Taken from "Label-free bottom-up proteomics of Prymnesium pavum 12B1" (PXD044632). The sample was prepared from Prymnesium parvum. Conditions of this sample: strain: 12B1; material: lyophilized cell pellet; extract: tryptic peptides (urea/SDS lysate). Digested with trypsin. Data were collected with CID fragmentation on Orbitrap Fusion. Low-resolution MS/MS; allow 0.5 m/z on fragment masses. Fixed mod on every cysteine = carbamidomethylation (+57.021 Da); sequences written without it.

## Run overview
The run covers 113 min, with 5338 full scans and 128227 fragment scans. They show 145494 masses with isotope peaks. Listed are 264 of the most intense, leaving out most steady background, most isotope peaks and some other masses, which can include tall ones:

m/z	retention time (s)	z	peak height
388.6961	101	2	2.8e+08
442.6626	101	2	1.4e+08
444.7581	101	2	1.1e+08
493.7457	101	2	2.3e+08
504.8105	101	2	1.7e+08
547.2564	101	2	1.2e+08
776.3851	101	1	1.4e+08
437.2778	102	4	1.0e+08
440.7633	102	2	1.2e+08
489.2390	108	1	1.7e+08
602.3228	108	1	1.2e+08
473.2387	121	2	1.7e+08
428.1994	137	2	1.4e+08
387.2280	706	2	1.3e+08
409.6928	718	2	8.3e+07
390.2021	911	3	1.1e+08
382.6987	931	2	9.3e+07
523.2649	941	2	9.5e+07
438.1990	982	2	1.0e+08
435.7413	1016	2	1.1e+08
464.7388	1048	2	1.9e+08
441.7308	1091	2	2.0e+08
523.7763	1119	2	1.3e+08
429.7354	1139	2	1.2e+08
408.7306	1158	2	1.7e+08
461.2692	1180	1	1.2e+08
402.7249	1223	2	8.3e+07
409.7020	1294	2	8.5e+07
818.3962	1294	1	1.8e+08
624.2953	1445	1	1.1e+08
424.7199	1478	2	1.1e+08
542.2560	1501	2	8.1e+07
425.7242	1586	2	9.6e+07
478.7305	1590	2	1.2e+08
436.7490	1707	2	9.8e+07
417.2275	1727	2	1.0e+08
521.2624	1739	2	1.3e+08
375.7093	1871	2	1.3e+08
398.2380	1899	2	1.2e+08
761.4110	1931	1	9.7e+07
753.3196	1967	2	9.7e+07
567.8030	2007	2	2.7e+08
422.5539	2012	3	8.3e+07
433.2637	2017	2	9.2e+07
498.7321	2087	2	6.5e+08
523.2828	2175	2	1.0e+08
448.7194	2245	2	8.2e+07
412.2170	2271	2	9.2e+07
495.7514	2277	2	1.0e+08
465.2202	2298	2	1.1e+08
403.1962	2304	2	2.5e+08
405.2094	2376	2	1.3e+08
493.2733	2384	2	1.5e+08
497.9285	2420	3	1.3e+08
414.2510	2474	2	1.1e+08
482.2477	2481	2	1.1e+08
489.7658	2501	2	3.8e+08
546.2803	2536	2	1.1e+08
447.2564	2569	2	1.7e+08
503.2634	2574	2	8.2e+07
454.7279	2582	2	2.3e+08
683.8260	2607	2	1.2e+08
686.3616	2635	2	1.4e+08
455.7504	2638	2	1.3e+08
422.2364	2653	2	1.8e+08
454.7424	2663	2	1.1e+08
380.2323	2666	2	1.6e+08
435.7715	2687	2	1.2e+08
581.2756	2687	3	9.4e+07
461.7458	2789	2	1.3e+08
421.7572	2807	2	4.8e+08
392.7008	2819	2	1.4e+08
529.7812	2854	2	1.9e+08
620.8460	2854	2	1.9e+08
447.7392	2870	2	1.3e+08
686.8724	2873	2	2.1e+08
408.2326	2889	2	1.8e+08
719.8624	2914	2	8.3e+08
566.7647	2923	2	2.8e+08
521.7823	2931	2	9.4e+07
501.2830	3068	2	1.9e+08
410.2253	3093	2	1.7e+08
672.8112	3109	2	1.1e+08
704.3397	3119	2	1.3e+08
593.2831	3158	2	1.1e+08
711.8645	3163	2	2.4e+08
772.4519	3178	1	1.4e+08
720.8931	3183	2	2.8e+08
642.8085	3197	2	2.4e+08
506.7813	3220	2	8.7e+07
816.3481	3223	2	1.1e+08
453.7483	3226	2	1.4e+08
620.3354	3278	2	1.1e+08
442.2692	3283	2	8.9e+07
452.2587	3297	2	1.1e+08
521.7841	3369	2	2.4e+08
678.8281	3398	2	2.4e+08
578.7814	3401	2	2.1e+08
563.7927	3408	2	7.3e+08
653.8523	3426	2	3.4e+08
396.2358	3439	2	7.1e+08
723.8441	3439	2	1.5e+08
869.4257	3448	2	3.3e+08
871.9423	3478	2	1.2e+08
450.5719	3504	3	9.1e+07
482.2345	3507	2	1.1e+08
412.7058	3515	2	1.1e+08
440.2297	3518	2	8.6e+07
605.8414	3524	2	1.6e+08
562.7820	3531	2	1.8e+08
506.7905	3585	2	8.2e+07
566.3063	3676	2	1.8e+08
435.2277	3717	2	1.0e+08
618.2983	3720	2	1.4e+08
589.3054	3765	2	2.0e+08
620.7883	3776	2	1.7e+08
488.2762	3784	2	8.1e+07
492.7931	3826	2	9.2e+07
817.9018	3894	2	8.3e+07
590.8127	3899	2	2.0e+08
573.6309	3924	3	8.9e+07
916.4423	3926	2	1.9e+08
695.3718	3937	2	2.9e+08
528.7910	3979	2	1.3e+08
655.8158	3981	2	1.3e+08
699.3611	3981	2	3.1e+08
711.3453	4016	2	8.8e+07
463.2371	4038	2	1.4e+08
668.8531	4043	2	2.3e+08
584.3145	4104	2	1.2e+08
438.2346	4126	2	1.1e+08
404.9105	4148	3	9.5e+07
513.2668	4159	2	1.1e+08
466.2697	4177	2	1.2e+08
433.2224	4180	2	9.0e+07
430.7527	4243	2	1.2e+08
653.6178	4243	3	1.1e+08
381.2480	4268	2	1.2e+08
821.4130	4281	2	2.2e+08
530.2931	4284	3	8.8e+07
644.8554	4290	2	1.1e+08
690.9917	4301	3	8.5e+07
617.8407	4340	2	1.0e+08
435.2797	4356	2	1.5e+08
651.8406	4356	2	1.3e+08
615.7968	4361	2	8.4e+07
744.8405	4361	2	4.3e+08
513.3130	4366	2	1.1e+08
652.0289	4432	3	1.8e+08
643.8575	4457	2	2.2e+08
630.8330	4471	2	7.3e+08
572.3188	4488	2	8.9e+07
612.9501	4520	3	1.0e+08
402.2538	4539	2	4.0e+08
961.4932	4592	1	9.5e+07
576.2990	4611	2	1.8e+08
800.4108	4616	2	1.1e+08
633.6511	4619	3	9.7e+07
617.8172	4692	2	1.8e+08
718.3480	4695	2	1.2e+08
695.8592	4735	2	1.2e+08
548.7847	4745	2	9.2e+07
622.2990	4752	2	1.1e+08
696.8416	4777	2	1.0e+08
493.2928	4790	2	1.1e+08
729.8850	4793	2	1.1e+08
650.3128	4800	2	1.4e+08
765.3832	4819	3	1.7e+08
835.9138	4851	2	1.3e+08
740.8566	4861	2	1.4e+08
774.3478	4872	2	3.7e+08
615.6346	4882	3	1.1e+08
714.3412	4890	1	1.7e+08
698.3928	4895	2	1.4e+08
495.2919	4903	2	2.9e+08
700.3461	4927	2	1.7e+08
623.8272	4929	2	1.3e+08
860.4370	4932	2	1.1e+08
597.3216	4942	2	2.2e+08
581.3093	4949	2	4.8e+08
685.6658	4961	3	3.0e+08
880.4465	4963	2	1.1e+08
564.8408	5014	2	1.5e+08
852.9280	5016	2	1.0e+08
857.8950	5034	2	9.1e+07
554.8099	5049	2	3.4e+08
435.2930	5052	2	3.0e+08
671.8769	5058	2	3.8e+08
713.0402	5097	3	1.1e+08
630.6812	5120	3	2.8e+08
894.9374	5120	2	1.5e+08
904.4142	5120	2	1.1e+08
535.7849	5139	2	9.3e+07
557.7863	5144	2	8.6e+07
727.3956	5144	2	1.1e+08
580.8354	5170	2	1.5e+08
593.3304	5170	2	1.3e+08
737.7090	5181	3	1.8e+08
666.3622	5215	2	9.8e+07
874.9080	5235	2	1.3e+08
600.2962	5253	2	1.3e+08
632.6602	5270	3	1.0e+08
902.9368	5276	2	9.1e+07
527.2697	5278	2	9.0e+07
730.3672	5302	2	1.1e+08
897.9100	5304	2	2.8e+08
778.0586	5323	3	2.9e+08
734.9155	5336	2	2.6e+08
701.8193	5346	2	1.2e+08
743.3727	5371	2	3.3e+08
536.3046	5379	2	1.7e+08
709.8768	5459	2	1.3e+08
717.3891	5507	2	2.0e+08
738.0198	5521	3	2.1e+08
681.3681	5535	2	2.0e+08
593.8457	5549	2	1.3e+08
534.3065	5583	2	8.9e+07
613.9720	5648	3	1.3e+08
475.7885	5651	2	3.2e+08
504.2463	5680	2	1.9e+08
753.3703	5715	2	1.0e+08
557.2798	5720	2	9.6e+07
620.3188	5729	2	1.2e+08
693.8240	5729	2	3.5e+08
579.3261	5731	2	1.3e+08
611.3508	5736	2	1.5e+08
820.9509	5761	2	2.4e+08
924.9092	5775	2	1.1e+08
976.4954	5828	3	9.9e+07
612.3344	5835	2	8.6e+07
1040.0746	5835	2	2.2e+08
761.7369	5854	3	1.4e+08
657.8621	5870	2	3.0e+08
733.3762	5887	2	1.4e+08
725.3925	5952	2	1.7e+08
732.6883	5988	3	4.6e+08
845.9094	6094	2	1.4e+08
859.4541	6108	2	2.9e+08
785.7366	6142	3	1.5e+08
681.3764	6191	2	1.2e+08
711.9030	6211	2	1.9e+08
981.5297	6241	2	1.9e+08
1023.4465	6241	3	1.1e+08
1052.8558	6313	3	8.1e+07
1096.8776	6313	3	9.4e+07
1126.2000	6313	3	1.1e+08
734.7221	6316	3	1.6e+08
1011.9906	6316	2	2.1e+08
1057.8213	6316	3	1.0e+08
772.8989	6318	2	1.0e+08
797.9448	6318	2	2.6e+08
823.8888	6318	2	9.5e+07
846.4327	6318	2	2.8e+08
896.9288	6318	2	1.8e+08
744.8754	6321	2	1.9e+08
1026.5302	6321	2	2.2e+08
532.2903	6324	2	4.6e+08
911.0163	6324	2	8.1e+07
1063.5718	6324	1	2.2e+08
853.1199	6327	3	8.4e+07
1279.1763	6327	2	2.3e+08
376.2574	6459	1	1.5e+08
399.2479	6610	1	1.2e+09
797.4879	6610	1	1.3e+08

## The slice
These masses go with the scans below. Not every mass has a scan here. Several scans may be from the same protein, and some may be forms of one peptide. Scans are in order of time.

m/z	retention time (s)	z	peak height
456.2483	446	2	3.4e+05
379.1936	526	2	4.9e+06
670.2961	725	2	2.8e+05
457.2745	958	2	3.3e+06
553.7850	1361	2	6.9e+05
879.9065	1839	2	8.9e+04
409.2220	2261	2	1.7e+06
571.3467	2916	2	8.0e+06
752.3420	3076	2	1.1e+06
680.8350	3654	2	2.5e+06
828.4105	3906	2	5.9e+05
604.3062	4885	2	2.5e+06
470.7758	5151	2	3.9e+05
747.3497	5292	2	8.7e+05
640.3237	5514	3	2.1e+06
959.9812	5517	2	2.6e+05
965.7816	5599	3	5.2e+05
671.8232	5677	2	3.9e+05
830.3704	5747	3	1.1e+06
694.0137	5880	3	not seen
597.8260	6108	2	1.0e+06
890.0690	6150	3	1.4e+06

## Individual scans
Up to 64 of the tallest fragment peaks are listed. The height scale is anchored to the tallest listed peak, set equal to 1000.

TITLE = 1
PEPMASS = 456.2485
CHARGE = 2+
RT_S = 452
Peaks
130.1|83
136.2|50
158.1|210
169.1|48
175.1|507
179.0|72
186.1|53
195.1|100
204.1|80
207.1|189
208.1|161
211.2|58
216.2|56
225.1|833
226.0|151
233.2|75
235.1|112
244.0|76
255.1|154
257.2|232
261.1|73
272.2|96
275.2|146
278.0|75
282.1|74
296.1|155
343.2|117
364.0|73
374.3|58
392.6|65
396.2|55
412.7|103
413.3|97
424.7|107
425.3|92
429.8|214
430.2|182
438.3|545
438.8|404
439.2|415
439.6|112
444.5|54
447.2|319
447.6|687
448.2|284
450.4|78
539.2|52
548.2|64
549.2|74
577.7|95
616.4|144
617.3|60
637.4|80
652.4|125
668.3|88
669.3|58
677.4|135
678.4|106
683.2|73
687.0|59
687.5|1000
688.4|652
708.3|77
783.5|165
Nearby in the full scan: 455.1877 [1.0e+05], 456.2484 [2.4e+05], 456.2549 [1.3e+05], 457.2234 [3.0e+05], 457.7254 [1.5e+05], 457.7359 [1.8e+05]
Ranking: {"SHAEIVAGK": "high, 99%"}
Source protein: Annexin (AB1Y20_019486, A0AB34JUP8)
Fragment ions: 204.1 [y2] | 275.2 [y3] | 374.3 [y4] | 616.4 [y6] | 687.5 [y7] | 412.7 [y8 2+] | 225.1 [b2] | 296.1 [b3] | 425.3 [b4] | 637.4 [b6] | 708.3 [b7] | 130.1 [y1-NH3] | 186.1 [y2-H2O] | 257.2 [y3-H2O] | 207.1 [b2-H2O] | 447.6 [prec-H2O 2+] | 617.3 [y6 iso1]

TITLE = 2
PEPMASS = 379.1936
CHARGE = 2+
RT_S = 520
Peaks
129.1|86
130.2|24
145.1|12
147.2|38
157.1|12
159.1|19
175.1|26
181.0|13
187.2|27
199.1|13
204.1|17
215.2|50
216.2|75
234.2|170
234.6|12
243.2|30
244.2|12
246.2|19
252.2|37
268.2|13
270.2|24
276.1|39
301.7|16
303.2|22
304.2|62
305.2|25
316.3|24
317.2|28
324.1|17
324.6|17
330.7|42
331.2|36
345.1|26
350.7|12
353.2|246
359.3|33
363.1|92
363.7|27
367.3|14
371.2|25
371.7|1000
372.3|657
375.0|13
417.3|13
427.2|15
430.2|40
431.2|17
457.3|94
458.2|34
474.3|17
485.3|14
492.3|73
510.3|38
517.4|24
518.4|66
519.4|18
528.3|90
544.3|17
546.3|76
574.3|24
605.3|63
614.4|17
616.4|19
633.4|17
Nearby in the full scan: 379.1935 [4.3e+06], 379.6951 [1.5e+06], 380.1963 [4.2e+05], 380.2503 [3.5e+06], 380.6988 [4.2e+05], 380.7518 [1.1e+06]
Ranking: no reliable match

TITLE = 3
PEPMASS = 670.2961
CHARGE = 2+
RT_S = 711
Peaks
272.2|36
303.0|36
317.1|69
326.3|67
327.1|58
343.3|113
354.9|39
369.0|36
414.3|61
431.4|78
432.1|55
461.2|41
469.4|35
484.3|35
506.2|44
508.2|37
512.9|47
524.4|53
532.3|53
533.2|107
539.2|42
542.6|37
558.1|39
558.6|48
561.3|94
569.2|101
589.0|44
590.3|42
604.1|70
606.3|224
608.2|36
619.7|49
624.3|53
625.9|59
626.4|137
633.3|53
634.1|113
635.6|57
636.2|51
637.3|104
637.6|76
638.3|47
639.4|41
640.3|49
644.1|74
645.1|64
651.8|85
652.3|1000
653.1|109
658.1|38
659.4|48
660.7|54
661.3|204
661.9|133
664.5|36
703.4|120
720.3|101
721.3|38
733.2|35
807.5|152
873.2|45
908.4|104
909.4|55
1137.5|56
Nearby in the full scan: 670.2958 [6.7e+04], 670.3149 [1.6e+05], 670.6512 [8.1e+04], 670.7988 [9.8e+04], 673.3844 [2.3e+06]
Ranking: {"AMNDTSSTTQQR": "high, 99%"}
Source protein: PIPK domain-containing protein (AB1Y20_014941, A0AB34JWD3)
Fragment ions: 303.0 [y2] | 532.3 [y4] | 633.3 [y5] | 720.3 [y6] | 807.5 [y7] | 908.4 [y8] | 569.2 [y10 2+] | 317.1 [b3] | 432.1 [b4] | 533.2 [b5] | 703.4 [y6-NH3] | 661.3 [prec-H2O 2+] | 721.3 [y6 iso1]

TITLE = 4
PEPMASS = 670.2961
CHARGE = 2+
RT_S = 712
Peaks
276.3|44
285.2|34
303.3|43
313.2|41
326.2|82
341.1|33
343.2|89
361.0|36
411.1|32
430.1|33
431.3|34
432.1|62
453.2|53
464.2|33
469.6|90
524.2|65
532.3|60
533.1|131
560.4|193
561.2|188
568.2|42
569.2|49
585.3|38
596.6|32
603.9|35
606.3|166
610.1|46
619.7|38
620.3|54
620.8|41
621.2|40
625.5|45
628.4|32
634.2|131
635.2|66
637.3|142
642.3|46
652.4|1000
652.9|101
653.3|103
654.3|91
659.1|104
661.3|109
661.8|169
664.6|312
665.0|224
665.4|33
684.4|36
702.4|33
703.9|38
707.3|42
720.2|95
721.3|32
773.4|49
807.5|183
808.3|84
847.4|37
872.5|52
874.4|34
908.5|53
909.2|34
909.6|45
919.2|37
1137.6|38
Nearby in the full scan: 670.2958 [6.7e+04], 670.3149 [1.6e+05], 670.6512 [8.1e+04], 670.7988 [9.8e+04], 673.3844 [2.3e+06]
The same precursor as scan 3 and at about the same time. The peaks in common include that scan's b4, b5, y4, y6, y7 and y8.
Ranking: {"AMNDTSSTTQQR": "high, 99%"}
Source protein: PIPK domain-containing protein (AB1Y20_014941, A0AB34JWD3)
Fragment ions: 431.3 [y3] | 532.3 [y4] | 720.2 [y6] | 807.5 [y7] | 908.5 [y8] | 432.1 [b4] | 533.1 [b5] | 620.3 [b6] | 707.3 [b7] | 808.3 [b8] | 285.2 [y2-H2O] | 702.4 [y6-H2O] | 560.4 [y10-H2O 2+] | 661.3 [prec-H2O 2+] | 721.3 [y6 iso1]

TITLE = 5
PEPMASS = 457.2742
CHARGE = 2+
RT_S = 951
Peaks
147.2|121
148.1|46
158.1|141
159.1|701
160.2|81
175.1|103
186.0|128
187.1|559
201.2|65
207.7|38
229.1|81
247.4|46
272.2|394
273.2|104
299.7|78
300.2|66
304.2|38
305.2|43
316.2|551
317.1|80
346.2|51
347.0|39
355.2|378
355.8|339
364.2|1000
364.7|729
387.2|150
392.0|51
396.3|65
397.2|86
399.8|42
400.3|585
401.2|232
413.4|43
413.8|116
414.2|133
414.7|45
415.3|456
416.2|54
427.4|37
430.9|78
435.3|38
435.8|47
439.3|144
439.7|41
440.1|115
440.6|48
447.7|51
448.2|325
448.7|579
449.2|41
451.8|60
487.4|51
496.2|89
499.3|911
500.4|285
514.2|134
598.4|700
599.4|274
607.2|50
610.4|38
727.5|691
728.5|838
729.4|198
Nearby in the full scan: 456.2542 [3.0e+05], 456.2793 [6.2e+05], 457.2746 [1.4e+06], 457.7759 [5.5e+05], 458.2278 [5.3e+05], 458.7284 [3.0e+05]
Ranking: {"SVEVVKPR": "high, 99%"}
Source protein: Malonyl-CoA:ACP transacylase (MAT) domain-containing protein (AB1Y20_002656, A0AB34J9N8)
Fragment ions: 175.1 [y1] | 272.2 [y2] | 400.3 [y3] | 499.3 [y4] | 598.4 [y5] | 299.7 [y5 2+] | 727.5 [y6] | 364.2 [y6 2+] | 414.2 [y7 2+] | 187.1 [b2] | 316.2 [b3] | 415.3 [b4] | 514.2 [b5] | 158.1 [y1-NH3] | 397.2 [b4-H2O] | 496.2 [b5-H2O] | 159.1 [a2] | 387.2 [a4] | 448.7 [prec-H2O 2+] | 416.2 [b4 iso1] | 500.4 [y4 iso1] | 599.4 [y5 iso1]

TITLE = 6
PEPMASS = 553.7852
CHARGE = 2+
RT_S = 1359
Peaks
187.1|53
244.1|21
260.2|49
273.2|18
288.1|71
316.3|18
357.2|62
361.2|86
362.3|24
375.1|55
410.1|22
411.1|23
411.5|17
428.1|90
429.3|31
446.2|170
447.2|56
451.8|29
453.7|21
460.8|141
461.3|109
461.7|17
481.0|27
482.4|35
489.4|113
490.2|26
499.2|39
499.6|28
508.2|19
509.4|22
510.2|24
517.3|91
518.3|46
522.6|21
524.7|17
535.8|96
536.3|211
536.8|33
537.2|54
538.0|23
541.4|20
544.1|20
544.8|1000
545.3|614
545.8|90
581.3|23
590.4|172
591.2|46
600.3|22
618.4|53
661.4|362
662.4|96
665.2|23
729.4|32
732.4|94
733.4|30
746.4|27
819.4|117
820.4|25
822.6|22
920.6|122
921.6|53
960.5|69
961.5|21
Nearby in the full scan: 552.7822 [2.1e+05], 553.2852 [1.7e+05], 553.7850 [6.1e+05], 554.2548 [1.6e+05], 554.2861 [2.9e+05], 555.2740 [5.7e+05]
Ranking: {"GETSAATQTLK": "high, 99%"}
Source protein: Coiled-coil domain-containing protein 40 (AB1Y20_016638, A0AB34IAQ2)
Fragment ions: 361.2 [y3] | 489.4 [y4] | 590.4 [y5] | 661.4 [y6] | 732.4 [y7] | 819.4 [y8] | 920.6 [y9] | 460.8 [y9 2+] | 187.1 [b2] | 288.1 [b3] | 375.1 [b4] | 446.2 [b5] | 517.3 [b6] | 618.4 [b7] | 746.4 [b8] | 960.5 [b10] | 357.2 [b4-H2O] | 499.2 [b6-H2O] | 600.3 [b7-H2O] | 729.4 [b8-NH3] | 544.8 [prec-H2O 2+] | 362.3 [y3 iso1] | 447.2 [b5 iso1] | 490.2 [y4 iso1] | 591.2 [y5 iso1] | 662.4 [y6 iso1] | 733.4 [y7 iso1] | 820.4 [y8 iso1] | 921.6 [y9 iso1] | 961.5 [b10 iso1]

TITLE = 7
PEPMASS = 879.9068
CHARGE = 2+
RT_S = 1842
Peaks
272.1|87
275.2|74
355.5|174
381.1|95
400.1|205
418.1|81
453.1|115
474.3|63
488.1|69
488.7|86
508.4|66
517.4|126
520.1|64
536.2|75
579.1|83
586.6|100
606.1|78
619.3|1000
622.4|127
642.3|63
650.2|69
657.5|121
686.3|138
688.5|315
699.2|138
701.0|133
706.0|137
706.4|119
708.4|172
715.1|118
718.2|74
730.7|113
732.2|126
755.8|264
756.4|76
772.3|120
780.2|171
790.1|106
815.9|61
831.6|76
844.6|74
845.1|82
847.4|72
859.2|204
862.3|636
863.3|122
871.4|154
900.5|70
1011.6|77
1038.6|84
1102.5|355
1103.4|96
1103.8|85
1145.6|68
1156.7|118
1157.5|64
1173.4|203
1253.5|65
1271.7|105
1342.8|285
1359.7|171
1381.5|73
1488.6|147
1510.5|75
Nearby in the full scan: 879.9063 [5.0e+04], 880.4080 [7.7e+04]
Ranking: {"(pyro)-QHPAADQQQDASVQPR": "high, 99%"}
Source protein: Homeobox domain-containing protein (AB1Y20_021019, A0AB34JJ69)
Fragment ions: 272.1 [y2] | 657.5 [y6] | 772.3 [y7] | 900.5 [y8] | 1156.7 [y10] | 579.1 [y10 2+] | 1271.7 [y11] | 1342.8 [y12] | 1510.5 [y14] | 755.8 [y14 2+] | 488.1 [b5] | 859.2 [b8] | 1102.5 [b10] | 1173.4 [b11] | 1359.7 [b13] | 1011.6 [y9-NH3] | 1253.5 [y11-H2O] | 400.1 [y3 or b4-NH3] | 1103.4 [b10 iso1]

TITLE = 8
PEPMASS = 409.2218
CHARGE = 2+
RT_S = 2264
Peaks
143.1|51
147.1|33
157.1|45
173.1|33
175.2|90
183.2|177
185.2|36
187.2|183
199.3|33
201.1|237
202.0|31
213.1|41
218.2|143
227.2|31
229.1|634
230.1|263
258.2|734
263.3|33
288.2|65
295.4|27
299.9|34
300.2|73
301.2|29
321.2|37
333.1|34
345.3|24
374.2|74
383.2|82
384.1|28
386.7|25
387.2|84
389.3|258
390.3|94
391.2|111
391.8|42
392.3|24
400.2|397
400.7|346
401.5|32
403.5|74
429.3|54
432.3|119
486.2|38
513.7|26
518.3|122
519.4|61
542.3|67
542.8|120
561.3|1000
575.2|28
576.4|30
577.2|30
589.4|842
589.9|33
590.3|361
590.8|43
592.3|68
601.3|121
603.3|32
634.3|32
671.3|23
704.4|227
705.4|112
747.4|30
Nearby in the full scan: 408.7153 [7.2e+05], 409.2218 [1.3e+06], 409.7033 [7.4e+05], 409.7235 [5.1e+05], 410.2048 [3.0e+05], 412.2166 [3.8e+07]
Ranking: {"LDAETLR": "fairly high, 90%"}
Source protein: Annexin (AB1Y20_019486, A0AB34JUP8)
Fragment ions: 175.2 [y1] | 288.2 [y2] | 389.3 [y3] | 518.3 [y4] | 589.4 [y5] | 704.4 [y6] | 229.1 [b2] | 300.2 [b3] | 429.3 [b4] | 157.1 [y1-H2O] | 201.1 [a2] | 400.2 [prec-H2O 2+] | 390.3 [y3 iso1] | 705.4 [y6 iso1]

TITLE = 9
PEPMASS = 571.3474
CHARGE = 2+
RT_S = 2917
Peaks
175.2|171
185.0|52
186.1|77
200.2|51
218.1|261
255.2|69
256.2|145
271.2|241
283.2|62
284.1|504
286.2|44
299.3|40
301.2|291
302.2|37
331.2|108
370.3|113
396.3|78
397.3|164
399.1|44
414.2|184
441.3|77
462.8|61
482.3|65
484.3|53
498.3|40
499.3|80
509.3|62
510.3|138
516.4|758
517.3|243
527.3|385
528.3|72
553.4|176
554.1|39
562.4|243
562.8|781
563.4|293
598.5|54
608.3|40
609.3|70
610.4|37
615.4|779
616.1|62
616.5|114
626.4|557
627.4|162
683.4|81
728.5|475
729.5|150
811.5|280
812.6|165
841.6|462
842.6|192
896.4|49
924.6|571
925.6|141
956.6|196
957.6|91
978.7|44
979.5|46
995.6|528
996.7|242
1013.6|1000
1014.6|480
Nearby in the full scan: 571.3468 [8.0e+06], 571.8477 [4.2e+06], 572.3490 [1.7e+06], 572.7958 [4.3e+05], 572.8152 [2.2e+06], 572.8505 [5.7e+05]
Ranking: {"DAKVIVGQAIK": "low, 55%", "DAKVVIGQAIK": "very low, 15%"}
Fragment ions, taking the likeliest candidate: 331.2 [y3] | 516.4 [y5] | 615.4 [y6] | 728.5 [y7] | 414.2 [b4] | 527.3 [b5] | 626.4 [b6] | 683.4 [b7] | 811.5 [b8] | 995.6 [b10] | 441.3 [y4-H2O] | 396.3 [b4-H2O] | 397.3 [b4-NH3] | 509.3 [b5-H2O] | 510.3 [b5-NH3] | 608.3 [b6-H2O] | 609.3 [b6-NH3] | 978.7 [b10-NH3] | 499.3 [y5-NH3 or a5] | 562.4 [prec-H2O 2+] | 517.3 [y5 iso1] | 528.3 [b5 iso1] | 610.4 [b6-NH3 iso1] | 627.4 [b6 iso1] | 729.5 [y7 iso1] | 812.6 [b8 iso1] | 996.7 [b10 iso1]

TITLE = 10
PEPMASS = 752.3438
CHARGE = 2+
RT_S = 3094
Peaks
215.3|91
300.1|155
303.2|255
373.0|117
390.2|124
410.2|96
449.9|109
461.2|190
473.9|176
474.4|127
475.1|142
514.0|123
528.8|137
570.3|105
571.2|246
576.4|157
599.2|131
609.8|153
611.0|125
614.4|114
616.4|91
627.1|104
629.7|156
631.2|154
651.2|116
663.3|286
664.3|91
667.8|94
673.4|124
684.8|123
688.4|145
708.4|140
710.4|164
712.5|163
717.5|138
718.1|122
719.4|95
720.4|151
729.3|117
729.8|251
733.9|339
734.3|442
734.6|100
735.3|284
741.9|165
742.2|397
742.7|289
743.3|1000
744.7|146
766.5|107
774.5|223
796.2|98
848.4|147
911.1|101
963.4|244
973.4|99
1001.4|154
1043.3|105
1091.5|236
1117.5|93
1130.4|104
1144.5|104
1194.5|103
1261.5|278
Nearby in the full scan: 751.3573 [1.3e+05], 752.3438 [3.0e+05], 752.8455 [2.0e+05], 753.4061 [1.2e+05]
Ranking: {"LEGLQDEEEASAGR": "high, 99%"}
Source protein: Iron hydrogenase large subunit C-terminal domain-containing protein (AB1Y20_005008, A0AB34J4P5)
Fragment ions: 303.2 [y3] | 390.2 [y4] | 461.2 [y5] | 719.4 [y7] | 848.4 [y8] | 963.4 [y9] | 1091.5 [y10] | 1261.5 [y12] | 631.2 [y12 2+] | 300.1 [b3] | 743.3 [prec-H2O 2+]

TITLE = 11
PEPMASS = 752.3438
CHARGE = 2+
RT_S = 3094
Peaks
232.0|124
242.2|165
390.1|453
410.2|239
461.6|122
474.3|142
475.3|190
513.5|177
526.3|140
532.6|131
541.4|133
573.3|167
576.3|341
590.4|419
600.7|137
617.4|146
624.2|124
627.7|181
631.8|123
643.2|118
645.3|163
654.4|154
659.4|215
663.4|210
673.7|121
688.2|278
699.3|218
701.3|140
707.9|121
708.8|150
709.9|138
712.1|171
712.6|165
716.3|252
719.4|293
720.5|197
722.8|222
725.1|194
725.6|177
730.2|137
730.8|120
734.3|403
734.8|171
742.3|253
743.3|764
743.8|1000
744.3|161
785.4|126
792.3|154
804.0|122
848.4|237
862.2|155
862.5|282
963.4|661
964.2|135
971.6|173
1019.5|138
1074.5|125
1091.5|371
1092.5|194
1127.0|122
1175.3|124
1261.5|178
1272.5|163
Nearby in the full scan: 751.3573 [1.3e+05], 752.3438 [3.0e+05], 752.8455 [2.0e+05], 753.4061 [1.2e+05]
Same precursor as scan 10 and at about the same time. Recurring here: that scan's y4, y7, y8, y9, y10 and y12.
Ranking: {"LEGLQDEEEASAGR": "high, 99%"}
Source protein: Iron hydrogenase large subunit C-terminal domain-containing protein (AB1Y20_005008, A0AB34J4P5)
Fragment ions: 232.0 [y2] | 390.1 [y4] | 590.4 [y6] | 719.4 [y7] | 848.4 [y8] | 963.4 [y9] | 1091.5 [y10] | 1261.5 [y12] | 541.4 [b5] | 785.4 [b7] | 1272.5 [b12] | 573.3 [y6-NH3] | 701.3 [y7-H2O] | 1074.5 [y10-NH3] | 743.8 [prec-H2O 2+] | 1092.5 [y10 iso1]

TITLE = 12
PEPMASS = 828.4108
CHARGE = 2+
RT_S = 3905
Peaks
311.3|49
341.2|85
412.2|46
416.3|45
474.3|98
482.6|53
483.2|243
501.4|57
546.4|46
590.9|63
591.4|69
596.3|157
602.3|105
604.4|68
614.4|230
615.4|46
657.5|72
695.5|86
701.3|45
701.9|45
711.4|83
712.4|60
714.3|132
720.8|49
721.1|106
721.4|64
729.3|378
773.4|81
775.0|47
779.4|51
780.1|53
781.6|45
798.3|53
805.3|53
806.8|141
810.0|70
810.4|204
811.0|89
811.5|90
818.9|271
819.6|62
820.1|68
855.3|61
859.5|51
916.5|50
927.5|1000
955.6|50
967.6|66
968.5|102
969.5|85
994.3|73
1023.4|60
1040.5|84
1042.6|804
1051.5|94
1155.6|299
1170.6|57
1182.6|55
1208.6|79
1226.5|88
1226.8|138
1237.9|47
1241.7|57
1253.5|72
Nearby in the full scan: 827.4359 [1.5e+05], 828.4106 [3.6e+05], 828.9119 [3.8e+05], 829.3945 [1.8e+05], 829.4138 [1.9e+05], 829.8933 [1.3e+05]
Ranking: {"ETQAALDPEVGAAEVR": "high, 99%"}
Source protein: Coiled-coil domain-containing protein 40 (AB1Y20_016638, A0AB34IAQ2)
Fragment ions: 474.3 [y4] | 602.3 [y6] | 927.5 [y9] | 1042.6 [y10] | 1155.6 [y11] | 1226.8 [y12] | 614.4 [b6] | 729.3 [b7] | 955.6 [b9] | 1182.6 [b12] | 1208.6 [y12-H2O] | 341.2 [b3-H2O] | 412.2 [b4-H2O] | 483.2 [b5-H2O] | 596.3 [b6-H2O] | 711.4 [b7-H2O] | 819.6 [prec-H2O 2+] | 615.4 [b6 iso1]

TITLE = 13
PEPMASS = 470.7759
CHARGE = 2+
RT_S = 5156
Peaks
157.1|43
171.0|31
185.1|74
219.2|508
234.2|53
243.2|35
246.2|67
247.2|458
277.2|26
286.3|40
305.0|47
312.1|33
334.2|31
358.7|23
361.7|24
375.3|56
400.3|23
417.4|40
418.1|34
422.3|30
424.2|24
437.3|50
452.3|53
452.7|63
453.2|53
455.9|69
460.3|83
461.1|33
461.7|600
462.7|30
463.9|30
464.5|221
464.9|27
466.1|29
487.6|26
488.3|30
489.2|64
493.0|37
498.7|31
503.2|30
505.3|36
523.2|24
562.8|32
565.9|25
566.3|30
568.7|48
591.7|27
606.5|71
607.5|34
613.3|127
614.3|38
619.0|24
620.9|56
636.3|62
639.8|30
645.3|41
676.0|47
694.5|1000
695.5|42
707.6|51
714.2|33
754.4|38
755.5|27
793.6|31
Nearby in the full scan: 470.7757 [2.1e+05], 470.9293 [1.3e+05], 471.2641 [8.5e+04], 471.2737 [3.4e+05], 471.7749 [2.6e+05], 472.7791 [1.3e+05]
Ranking: {"FVSFILSK": "fairly high, 95%"}
Source protein: PIPK domain-containing protein (AB1Y20_014941, A0AB34JWD3)
Fragment ions: 234.2 [y2] | 460.3 [y4] | 694.5 [y6] | 247.2 [b2] | 334.2 [b3] | 219.2 [a2] | 461.7 [prec-H2O 2+] | 695.5 [y6 iso1]

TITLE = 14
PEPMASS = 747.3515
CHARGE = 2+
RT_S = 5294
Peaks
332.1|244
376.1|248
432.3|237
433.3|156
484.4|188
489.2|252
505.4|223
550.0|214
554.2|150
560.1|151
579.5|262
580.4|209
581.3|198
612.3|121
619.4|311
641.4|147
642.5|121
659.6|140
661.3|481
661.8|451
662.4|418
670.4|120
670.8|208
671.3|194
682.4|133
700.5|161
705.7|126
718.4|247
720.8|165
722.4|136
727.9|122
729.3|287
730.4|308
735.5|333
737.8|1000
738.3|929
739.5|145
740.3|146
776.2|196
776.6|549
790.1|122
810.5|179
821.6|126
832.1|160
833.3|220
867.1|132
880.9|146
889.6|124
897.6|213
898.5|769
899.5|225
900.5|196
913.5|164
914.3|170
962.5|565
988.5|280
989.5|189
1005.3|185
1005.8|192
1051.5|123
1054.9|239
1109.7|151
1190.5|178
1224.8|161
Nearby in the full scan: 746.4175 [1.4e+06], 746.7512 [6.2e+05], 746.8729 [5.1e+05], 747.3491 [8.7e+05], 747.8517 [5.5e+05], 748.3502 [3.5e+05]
Ranking: {"VAVDFWDTAGQER": "high, 99%"}
Source protein: Uncharacterized protein (AB1Y20_000543, A0AB34KAD5)
Fragment ions: 432.3 [y3] | 489.2 [y4] | 661.3 [y6] | 776.6 [y7] | 962.5 [y8] | 1109.7 [y9] | 718.4 [b6] | 833.3 [b7] | 1005.3 [b9] | 1190.5 [b11] | 700.5 [b6-H2O] | 738.3 [prec-H2O 2+]

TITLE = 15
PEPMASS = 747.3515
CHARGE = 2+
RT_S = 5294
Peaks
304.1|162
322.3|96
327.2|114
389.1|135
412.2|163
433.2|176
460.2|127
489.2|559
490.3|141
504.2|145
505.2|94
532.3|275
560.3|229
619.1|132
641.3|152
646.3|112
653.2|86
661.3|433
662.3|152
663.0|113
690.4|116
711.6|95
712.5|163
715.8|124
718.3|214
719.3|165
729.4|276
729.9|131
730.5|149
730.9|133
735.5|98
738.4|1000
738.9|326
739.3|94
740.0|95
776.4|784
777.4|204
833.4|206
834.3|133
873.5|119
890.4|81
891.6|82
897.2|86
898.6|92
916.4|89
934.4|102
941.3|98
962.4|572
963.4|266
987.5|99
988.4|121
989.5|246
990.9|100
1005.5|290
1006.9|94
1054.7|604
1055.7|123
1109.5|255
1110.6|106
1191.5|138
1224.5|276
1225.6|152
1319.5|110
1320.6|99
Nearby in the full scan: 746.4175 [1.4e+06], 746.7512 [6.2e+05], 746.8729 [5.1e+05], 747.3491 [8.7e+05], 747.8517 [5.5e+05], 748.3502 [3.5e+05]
The same precursor as scan 14 and at about the same time. Shared peaks include that scan's b6, b7, b9, y4, y6, y7, y8 and y9.
Ranking: {"VAVDFWDTAGQER": "high, 99%"}
Source protein: Uncharacterized protein (AB1Y20_000543, A0AB34KAD5)
Fragment ions: 304.1 [y2] | 489.2 [y4] | 560.3 [y5] | 661.3 [y6] | 776.4 [y7] | 962.4 [y8] | 1109.5 [y9] | 1224.5 [y10] | 532.3 [b5] | 718.3 [b6] | 833.4 [b7] | 934.4 [b8] | 1005.5 [b9] | 1319.5 [b12] | 916.4 [b8-H2O] | 987.5 [b9-H2O] | 504.2 [a5] | 690.4 [a6] | 738.4 [prec-H2O 2+] | 490.3 [y4 iso1] | 777.4 [y7 iso1] | 834.3 [b7 iso1] | 963.4 [y8 iso1] | 1110.6 [y9 iso1] | 1225.6 [y10 iso1] | 1320.6 [b12 iso1]

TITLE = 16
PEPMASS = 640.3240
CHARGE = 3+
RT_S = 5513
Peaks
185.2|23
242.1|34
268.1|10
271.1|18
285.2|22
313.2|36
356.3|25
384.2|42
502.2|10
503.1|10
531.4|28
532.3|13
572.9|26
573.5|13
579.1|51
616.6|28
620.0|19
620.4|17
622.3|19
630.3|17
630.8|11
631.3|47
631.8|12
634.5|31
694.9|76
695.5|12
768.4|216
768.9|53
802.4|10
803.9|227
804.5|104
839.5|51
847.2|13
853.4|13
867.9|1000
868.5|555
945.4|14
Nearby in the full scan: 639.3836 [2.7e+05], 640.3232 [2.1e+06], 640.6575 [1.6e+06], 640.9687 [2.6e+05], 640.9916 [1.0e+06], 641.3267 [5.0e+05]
Ranking: {"AIGAAFEDAYNHSLAGAIK": "fairly high, 90%"}
Source protein: Annexin (AB1Y20_019486, A0AB34JUP8)
Fragment ions: 572.9 [y11 2+] | 694.9 [y13 2+] | 768.4 [y14 2+] | 803.9 [y15 2+] | 839.5 [y16 2+] | 867.9 [y17 2+] | 579.1 [y17 3+] | 616.6 [y18 3+] | 185.2 [b2] | 242.1 [b3] | 384.2 [b5] | 531.4 [b6] | 631.3 [b12 2+] | 285.2 [a4] | 356.3 [a5] | 634.5 [prec-H2O 3+] | 532.3 [b6 iso1]

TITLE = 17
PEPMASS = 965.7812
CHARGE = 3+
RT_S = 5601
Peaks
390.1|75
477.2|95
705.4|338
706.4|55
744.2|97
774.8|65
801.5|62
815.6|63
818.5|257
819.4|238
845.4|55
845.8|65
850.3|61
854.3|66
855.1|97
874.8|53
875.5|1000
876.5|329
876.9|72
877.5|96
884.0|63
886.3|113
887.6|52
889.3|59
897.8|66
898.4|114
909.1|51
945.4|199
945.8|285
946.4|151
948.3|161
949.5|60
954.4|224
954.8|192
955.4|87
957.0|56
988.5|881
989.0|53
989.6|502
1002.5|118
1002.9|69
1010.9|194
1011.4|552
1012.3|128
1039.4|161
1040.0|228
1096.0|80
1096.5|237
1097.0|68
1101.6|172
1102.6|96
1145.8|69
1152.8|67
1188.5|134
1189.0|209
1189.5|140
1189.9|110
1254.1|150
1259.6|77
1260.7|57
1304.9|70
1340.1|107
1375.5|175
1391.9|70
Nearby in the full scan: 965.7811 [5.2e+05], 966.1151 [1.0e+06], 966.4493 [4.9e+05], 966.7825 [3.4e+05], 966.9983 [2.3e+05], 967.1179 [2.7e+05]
Ranking: {"ARGEAMQAASDASDSGMASIIGLDAETAAK": "fairly high, 90%"}
Source protein: Malonyl-CoA:ACP transacylase (MAT) domain-containing protein (AB1Y20_002656, A0AB34J9N8)
Fragment ions: 390.1 [y4] | 705.4 [y7] | 818.5 [y8] | 875.5 [y9] | 988.5 [y10] | 1101.6 [y11] | 1188.5 [y12] | 1259.6 [y13] | 815.6 [b8] | 886.3 [b9] | 854.3 [b18 2+] | 898.4 [b19 2+] | 954.4 [b20 2+] | 1011.4 [b21 2+] | 1039.4 [b22 2+] | 1096.5 [b23 2+] | 1189.0 [b25 2+] | 1254.1 [b26 2+] | 1340.1 [b28 2+] | 1375.5 [b29 2+] | 801.5 [y8-NH3] | 845.4 [b18-H2O 2+] | 744.2 [b7 or b16-H2O 2+] | 945.4 [b20-H2O 2+ or a10] | 706.4 [y7 iso1] | 876.5 [y9 iso1] | 1102.6 [y11 iso1] | 1260.7 [y13 iso1]

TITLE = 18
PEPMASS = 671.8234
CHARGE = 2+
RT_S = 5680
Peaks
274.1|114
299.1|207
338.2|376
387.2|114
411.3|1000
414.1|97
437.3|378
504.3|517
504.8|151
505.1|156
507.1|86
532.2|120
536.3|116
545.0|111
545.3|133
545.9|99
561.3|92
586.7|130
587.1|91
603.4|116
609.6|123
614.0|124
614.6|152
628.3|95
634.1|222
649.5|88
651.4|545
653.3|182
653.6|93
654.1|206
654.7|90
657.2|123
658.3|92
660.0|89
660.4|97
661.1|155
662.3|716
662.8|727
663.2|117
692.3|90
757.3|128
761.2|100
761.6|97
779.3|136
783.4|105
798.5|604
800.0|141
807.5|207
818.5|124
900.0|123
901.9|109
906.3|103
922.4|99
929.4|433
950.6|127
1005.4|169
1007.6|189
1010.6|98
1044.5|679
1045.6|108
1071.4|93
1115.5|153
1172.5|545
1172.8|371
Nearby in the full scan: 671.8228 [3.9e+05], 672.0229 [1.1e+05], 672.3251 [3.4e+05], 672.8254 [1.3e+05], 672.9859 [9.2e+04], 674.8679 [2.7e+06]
Ranking: {"AVGADMFDVVYR": "high, 99%"}
Source protein: Oxidoreductase FAD/NAD(P)-binding domain-containing protein (AB1Y20_013074, A0AB34IMJ9)
Fragment ions: 338.2 [y2] | 437.3 [y3] | 536.3 [y4] | 651.4 [y5] | 798.5 [y6] | 929.4 [y7] | 1044.5 [y8] | 1115.5 [y9] | 1172.5 [y10] | 299.1 [b4] | 414.1 [b5] | 545.3 [b6] | 692.3 [b7] | 1005.4 [b10] | 779.3 [a8] | 662.8 [prec-H2O 2+] | 1045.6 [y8 iso1]

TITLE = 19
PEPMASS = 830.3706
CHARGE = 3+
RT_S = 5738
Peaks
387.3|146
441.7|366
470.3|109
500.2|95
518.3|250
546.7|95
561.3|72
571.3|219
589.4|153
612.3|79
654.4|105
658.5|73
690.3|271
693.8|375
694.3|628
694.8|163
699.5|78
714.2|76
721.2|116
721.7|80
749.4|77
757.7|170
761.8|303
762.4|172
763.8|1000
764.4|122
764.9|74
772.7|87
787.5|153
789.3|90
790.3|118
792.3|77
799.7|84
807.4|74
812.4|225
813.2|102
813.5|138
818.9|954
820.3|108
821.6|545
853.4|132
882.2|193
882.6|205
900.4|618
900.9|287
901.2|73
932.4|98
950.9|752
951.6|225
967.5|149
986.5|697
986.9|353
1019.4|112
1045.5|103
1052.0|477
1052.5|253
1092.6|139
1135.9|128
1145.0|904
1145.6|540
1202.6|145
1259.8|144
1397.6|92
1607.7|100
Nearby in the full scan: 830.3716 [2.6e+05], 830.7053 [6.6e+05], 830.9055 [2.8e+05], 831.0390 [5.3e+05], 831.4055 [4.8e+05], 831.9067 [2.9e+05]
Ranking: {"SIWMATYNPSDMPIPAEDDHAK": "high, 99%"}
Source protein: Arf-GAP domain-containing protein (AB1Y20_007531, A0AB34IXX8)
Fragment ions: 470.3 [y4] | 714.2 [y6] | 882.6 [y8] | 441.7 [y8 2+] | 1092.6 [y10] | 612.3 [y11 2+] | 761.8 [y14 2+] | 818.9 [y15 2+] | 900.4 [y16 2+] | 950.9 [y17 2+] | 986.5 [y18 2+] | 1052.0 [y19 2+] | 1145.0 [y20 2+] | 763.8 [y20 3+] | 387.3 [b3] | 518.3 [b4] | 589.4 [b5] | 690.3 [b6] | 853.4 [b7] | 967.5 [b8] | 1397.6 [b12] | 699.5 [b12 2+] | 1607.7 [b14] | 500.2 [b4-H2O] | 571.3 [b5-H2O] | 561.3 [a5] | 546.7 [y15 3+ or y10 2+]

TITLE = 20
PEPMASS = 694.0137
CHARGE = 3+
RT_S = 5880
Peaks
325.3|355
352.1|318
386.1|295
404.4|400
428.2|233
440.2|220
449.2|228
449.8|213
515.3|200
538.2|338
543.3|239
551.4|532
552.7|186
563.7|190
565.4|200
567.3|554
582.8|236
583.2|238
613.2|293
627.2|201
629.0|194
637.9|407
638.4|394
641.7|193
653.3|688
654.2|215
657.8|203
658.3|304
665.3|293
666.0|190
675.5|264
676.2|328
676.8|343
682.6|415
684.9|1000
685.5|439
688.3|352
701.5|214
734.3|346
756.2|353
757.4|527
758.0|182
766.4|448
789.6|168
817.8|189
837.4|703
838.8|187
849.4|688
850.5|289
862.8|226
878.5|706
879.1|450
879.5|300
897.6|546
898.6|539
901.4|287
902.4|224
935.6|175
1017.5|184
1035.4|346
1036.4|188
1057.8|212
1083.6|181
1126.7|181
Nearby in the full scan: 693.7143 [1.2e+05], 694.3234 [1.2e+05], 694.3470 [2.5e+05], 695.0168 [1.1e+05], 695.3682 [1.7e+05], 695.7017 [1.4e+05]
Ranking: {"LIAGLDGSQMASVAQAYEQK": "fairly high, 90%"}
Source protein: Annexin (AB1Y20_019486, A0AB34JUP8)
Fragment ions: 404.4 [y3] | 567.3 [y4] | 638.4 [y5] | 766.4 [y6] | 837.4 [y7] | 583.2 [b6] | 658.3 [b14 2+] | 757.4 [b16 2+] | 565.4 [b6-H2O] | 688.3 [prec-H2O 3+]

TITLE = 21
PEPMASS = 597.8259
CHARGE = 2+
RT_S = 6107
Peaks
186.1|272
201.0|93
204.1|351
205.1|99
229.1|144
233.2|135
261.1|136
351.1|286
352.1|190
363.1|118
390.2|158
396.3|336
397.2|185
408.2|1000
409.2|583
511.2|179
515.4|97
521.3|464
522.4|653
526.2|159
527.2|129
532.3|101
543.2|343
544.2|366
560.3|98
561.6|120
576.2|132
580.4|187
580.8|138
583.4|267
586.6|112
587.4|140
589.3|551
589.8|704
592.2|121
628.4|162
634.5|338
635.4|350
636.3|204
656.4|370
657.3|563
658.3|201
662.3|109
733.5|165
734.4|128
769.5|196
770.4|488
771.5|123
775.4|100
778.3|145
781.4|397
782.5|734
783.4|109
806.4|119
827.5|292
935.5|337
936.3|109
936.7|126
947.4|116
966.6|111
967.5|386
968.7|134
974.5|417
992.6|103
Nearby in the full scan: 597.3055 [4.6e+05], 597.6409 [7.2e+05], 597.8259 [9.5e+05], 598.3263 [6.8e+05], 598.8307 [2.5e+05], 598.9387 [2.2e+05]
Ranking: {"EVGQFLLGFGK": "high, 99%"}
Source protein: Uncharacterized protein (AB1Y20_000385, A0AB34K7Z0)
Fragment ions: 204.1 [y2] | 351.1 [y3] | 408.2 [y4] | 521.3 [y5] | 261.1 [y5 2+] | 634.5 [y6] | 781.4 [y7] | 966.6 [y9] | 229.1 [b2] | 186.1 [y2-H2O] | 390.2 [y4-H2O] | 396.3 [b4-H2O] | 543.2 [b5-H2O] | 544.2 [b5-NH3] | 656.4 [b6-H2O] | 657.3 [b6-NH3] | 770.4 [b7-NH3] | 827.5 [b8-NH3] | 974.5 [b9-NH3] | 201.0 [a2] | 589.8 [prec-NH3 2+] | 658.3 [b6-NH3 iso1] | 771.5 [b7-NH3 iso1]

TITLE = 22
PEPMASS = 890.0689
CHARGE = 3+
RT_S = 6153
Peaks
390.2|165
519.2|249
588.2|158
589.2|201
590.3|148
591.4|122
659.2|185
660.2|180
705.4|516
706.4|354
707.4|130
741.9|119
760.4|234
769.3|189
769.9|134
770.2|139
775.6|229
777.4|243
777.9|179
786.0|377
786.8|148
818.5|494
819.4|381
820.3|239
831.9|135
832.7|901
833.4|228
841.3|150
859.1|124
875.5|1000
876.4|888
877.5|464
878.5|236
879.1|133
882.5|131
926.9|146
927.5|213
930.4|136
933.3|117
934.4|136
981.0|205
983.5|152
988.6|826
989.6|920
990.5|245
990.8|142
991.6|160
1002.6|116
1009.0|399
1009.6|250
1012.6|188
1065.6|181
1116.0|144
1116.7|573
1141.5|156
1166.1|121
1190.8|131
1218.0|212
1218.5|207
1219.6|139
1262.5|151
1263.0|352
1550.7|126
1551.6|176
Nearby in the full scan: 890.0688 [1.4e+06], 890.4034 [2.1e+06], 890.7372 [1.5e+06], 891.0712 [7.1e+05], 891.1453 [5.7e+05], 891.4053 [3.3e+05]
Compared with scan 17, this peptide measures about 227.14 Da lighter. The peaks in common include scan 17's y4, y7, y8, y9 and y10. Shifted by that mass: scan 17's b8 to 588.2 (b6 here), b9 to 659.2 (b7 here).
Ranking: {"GEAMQAASDASDSGMASIIGLDAETAAK": "fairly high, 90%"}
Source protein: Malonyl-CoA:ACP transacylase (MAT) domain-containing protein (AB1Y20_002656, A0AB34J9N8)
Fragment ions: 390.2 [y4] | 519.2 [y5] | 590.3 [y6] | 705.4 [y7] | 818.5 [y8] | 875.5 [y9] | 988.6 [y10] | 588.2 [b6] | 659.2 [b7] | 1190.8 [b25 2+] | 831.9 [b18-H2O 2+] | 833.4 [a9]

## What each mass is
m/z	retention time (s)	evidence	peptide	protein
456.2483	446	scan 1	SHAEIVAGK	Annexin (A0AB34JUP8)
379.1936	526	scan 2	unknown	-
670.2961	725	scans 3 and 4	AMNDTSSTTQQR	PIPK domain-containing protein (A0AB34JWD3)
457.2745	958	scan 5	SVEVVKPR	Malonyl-CoA:ACP transacylase (MAT) domain-containing protein (A0AB34J9N8)
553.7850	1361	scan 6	GETSAATQTLK	Coiled-coil domain-containing protein 40 (A0AB34IAQ2)
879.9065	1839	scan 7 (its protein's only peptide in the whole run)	(pyro)-QHPAADQQQDASVQPR	Homeobox domain-containing protein (A0AB34JJ69) (rests on one peptide)
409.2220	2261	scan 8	LDAETLR	Annexin (A0AB34JUP8)
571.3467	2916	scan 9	DAKVIVGQAIK (uncertain)	-
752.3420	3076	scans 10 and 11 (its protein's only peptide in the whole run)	LEGLQDEEEASAGR	Iron hydrogenase large subunit C-terminal domain-containing protein (A0AB34J4P5) (rests on one peptide)
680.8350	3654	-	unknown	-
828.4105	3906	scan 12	ETQAALDPEVGAAEVR	Coiled-coil domain-containing protein 40 (A0AB34IAQ2)
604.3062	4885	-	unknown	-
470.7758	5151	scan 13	FVSFILSK	PIPK domain-containing protein (A0AB34JWD3)
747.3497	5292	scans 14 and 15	VAVDFWDTAGQER	Uncharacterized protein (A0AB34KAD5)
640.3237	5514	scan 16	AIGAAFEDAYNHSLAGAIK	Annexin (A0AB34JUP8)
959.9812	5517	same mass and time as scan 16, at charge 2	AIGAAFEDAYNHSLAGAIK	Annexin (A0AB34JUP8)
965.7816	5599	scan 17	ARGEAMQAASDASDSGMASIIGLDAETAAK	Malonyl-CoA:ACP transacylase (MAT) domain-containing protein (A0AB34J9N8)
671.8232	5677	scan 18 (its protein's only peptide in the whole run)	AVGADMFDVVYR	Oxidoreductase FAD/NAD(P)-binding domain-containing protein (A0AB34IMJ9) (rests on one peptide)
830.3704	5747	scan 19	SIWMATYNPSDMPIPAEDDHAK	Arf-GAP domain-containing protein (A0AB34IXX8)
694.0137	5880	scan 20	LIAGLDGSQMASVAQAYEQK	Annexin (A0AB34JUP8)
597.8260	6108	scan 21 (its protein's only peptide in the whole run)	EVGQFLLGFGK	Uncharacterized protein (A0AB34K7Z0) (rests on one peptide)
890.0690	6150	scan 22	GEAMQAASDASDSGMASIIGLDAETAAK	Malonyl-CoA:ACP transacylase (MAT) domain-containing protein (A0AB34J9N8)

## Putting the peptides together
- Scans 1, 8, 16 and 20: 4 peptides of Annexin (AB1Y20_019486, A0AB34JUP8). These scans cover residues 158-166, 315-334, 408-414 and 602-620 of its 820 residues.
- Scans 3, 4 and 13: 2 peptides of PIPK domain-containing protein (AB1Y20_014941, A0AB34JWD3). These scans cover residues 489-496 and 538-549 of its 555 residues.
- Scans 5, 17 and 22: 3 peptides of Malonyl-CoA:ACP transacylase (MAT) domain-containing protein (AB1Y20_002656, A0AB34J9N8). These scans cover residues 165-194 and 270-277 of its 351 residues.
- Scans 6 and 12: 2 peptides of Coiled-coil domain-containing protein 40 (AB1Y20_016638, A0AB34IAQ2). These scans cover residues 193-203 and 648-663 of its 865 residues.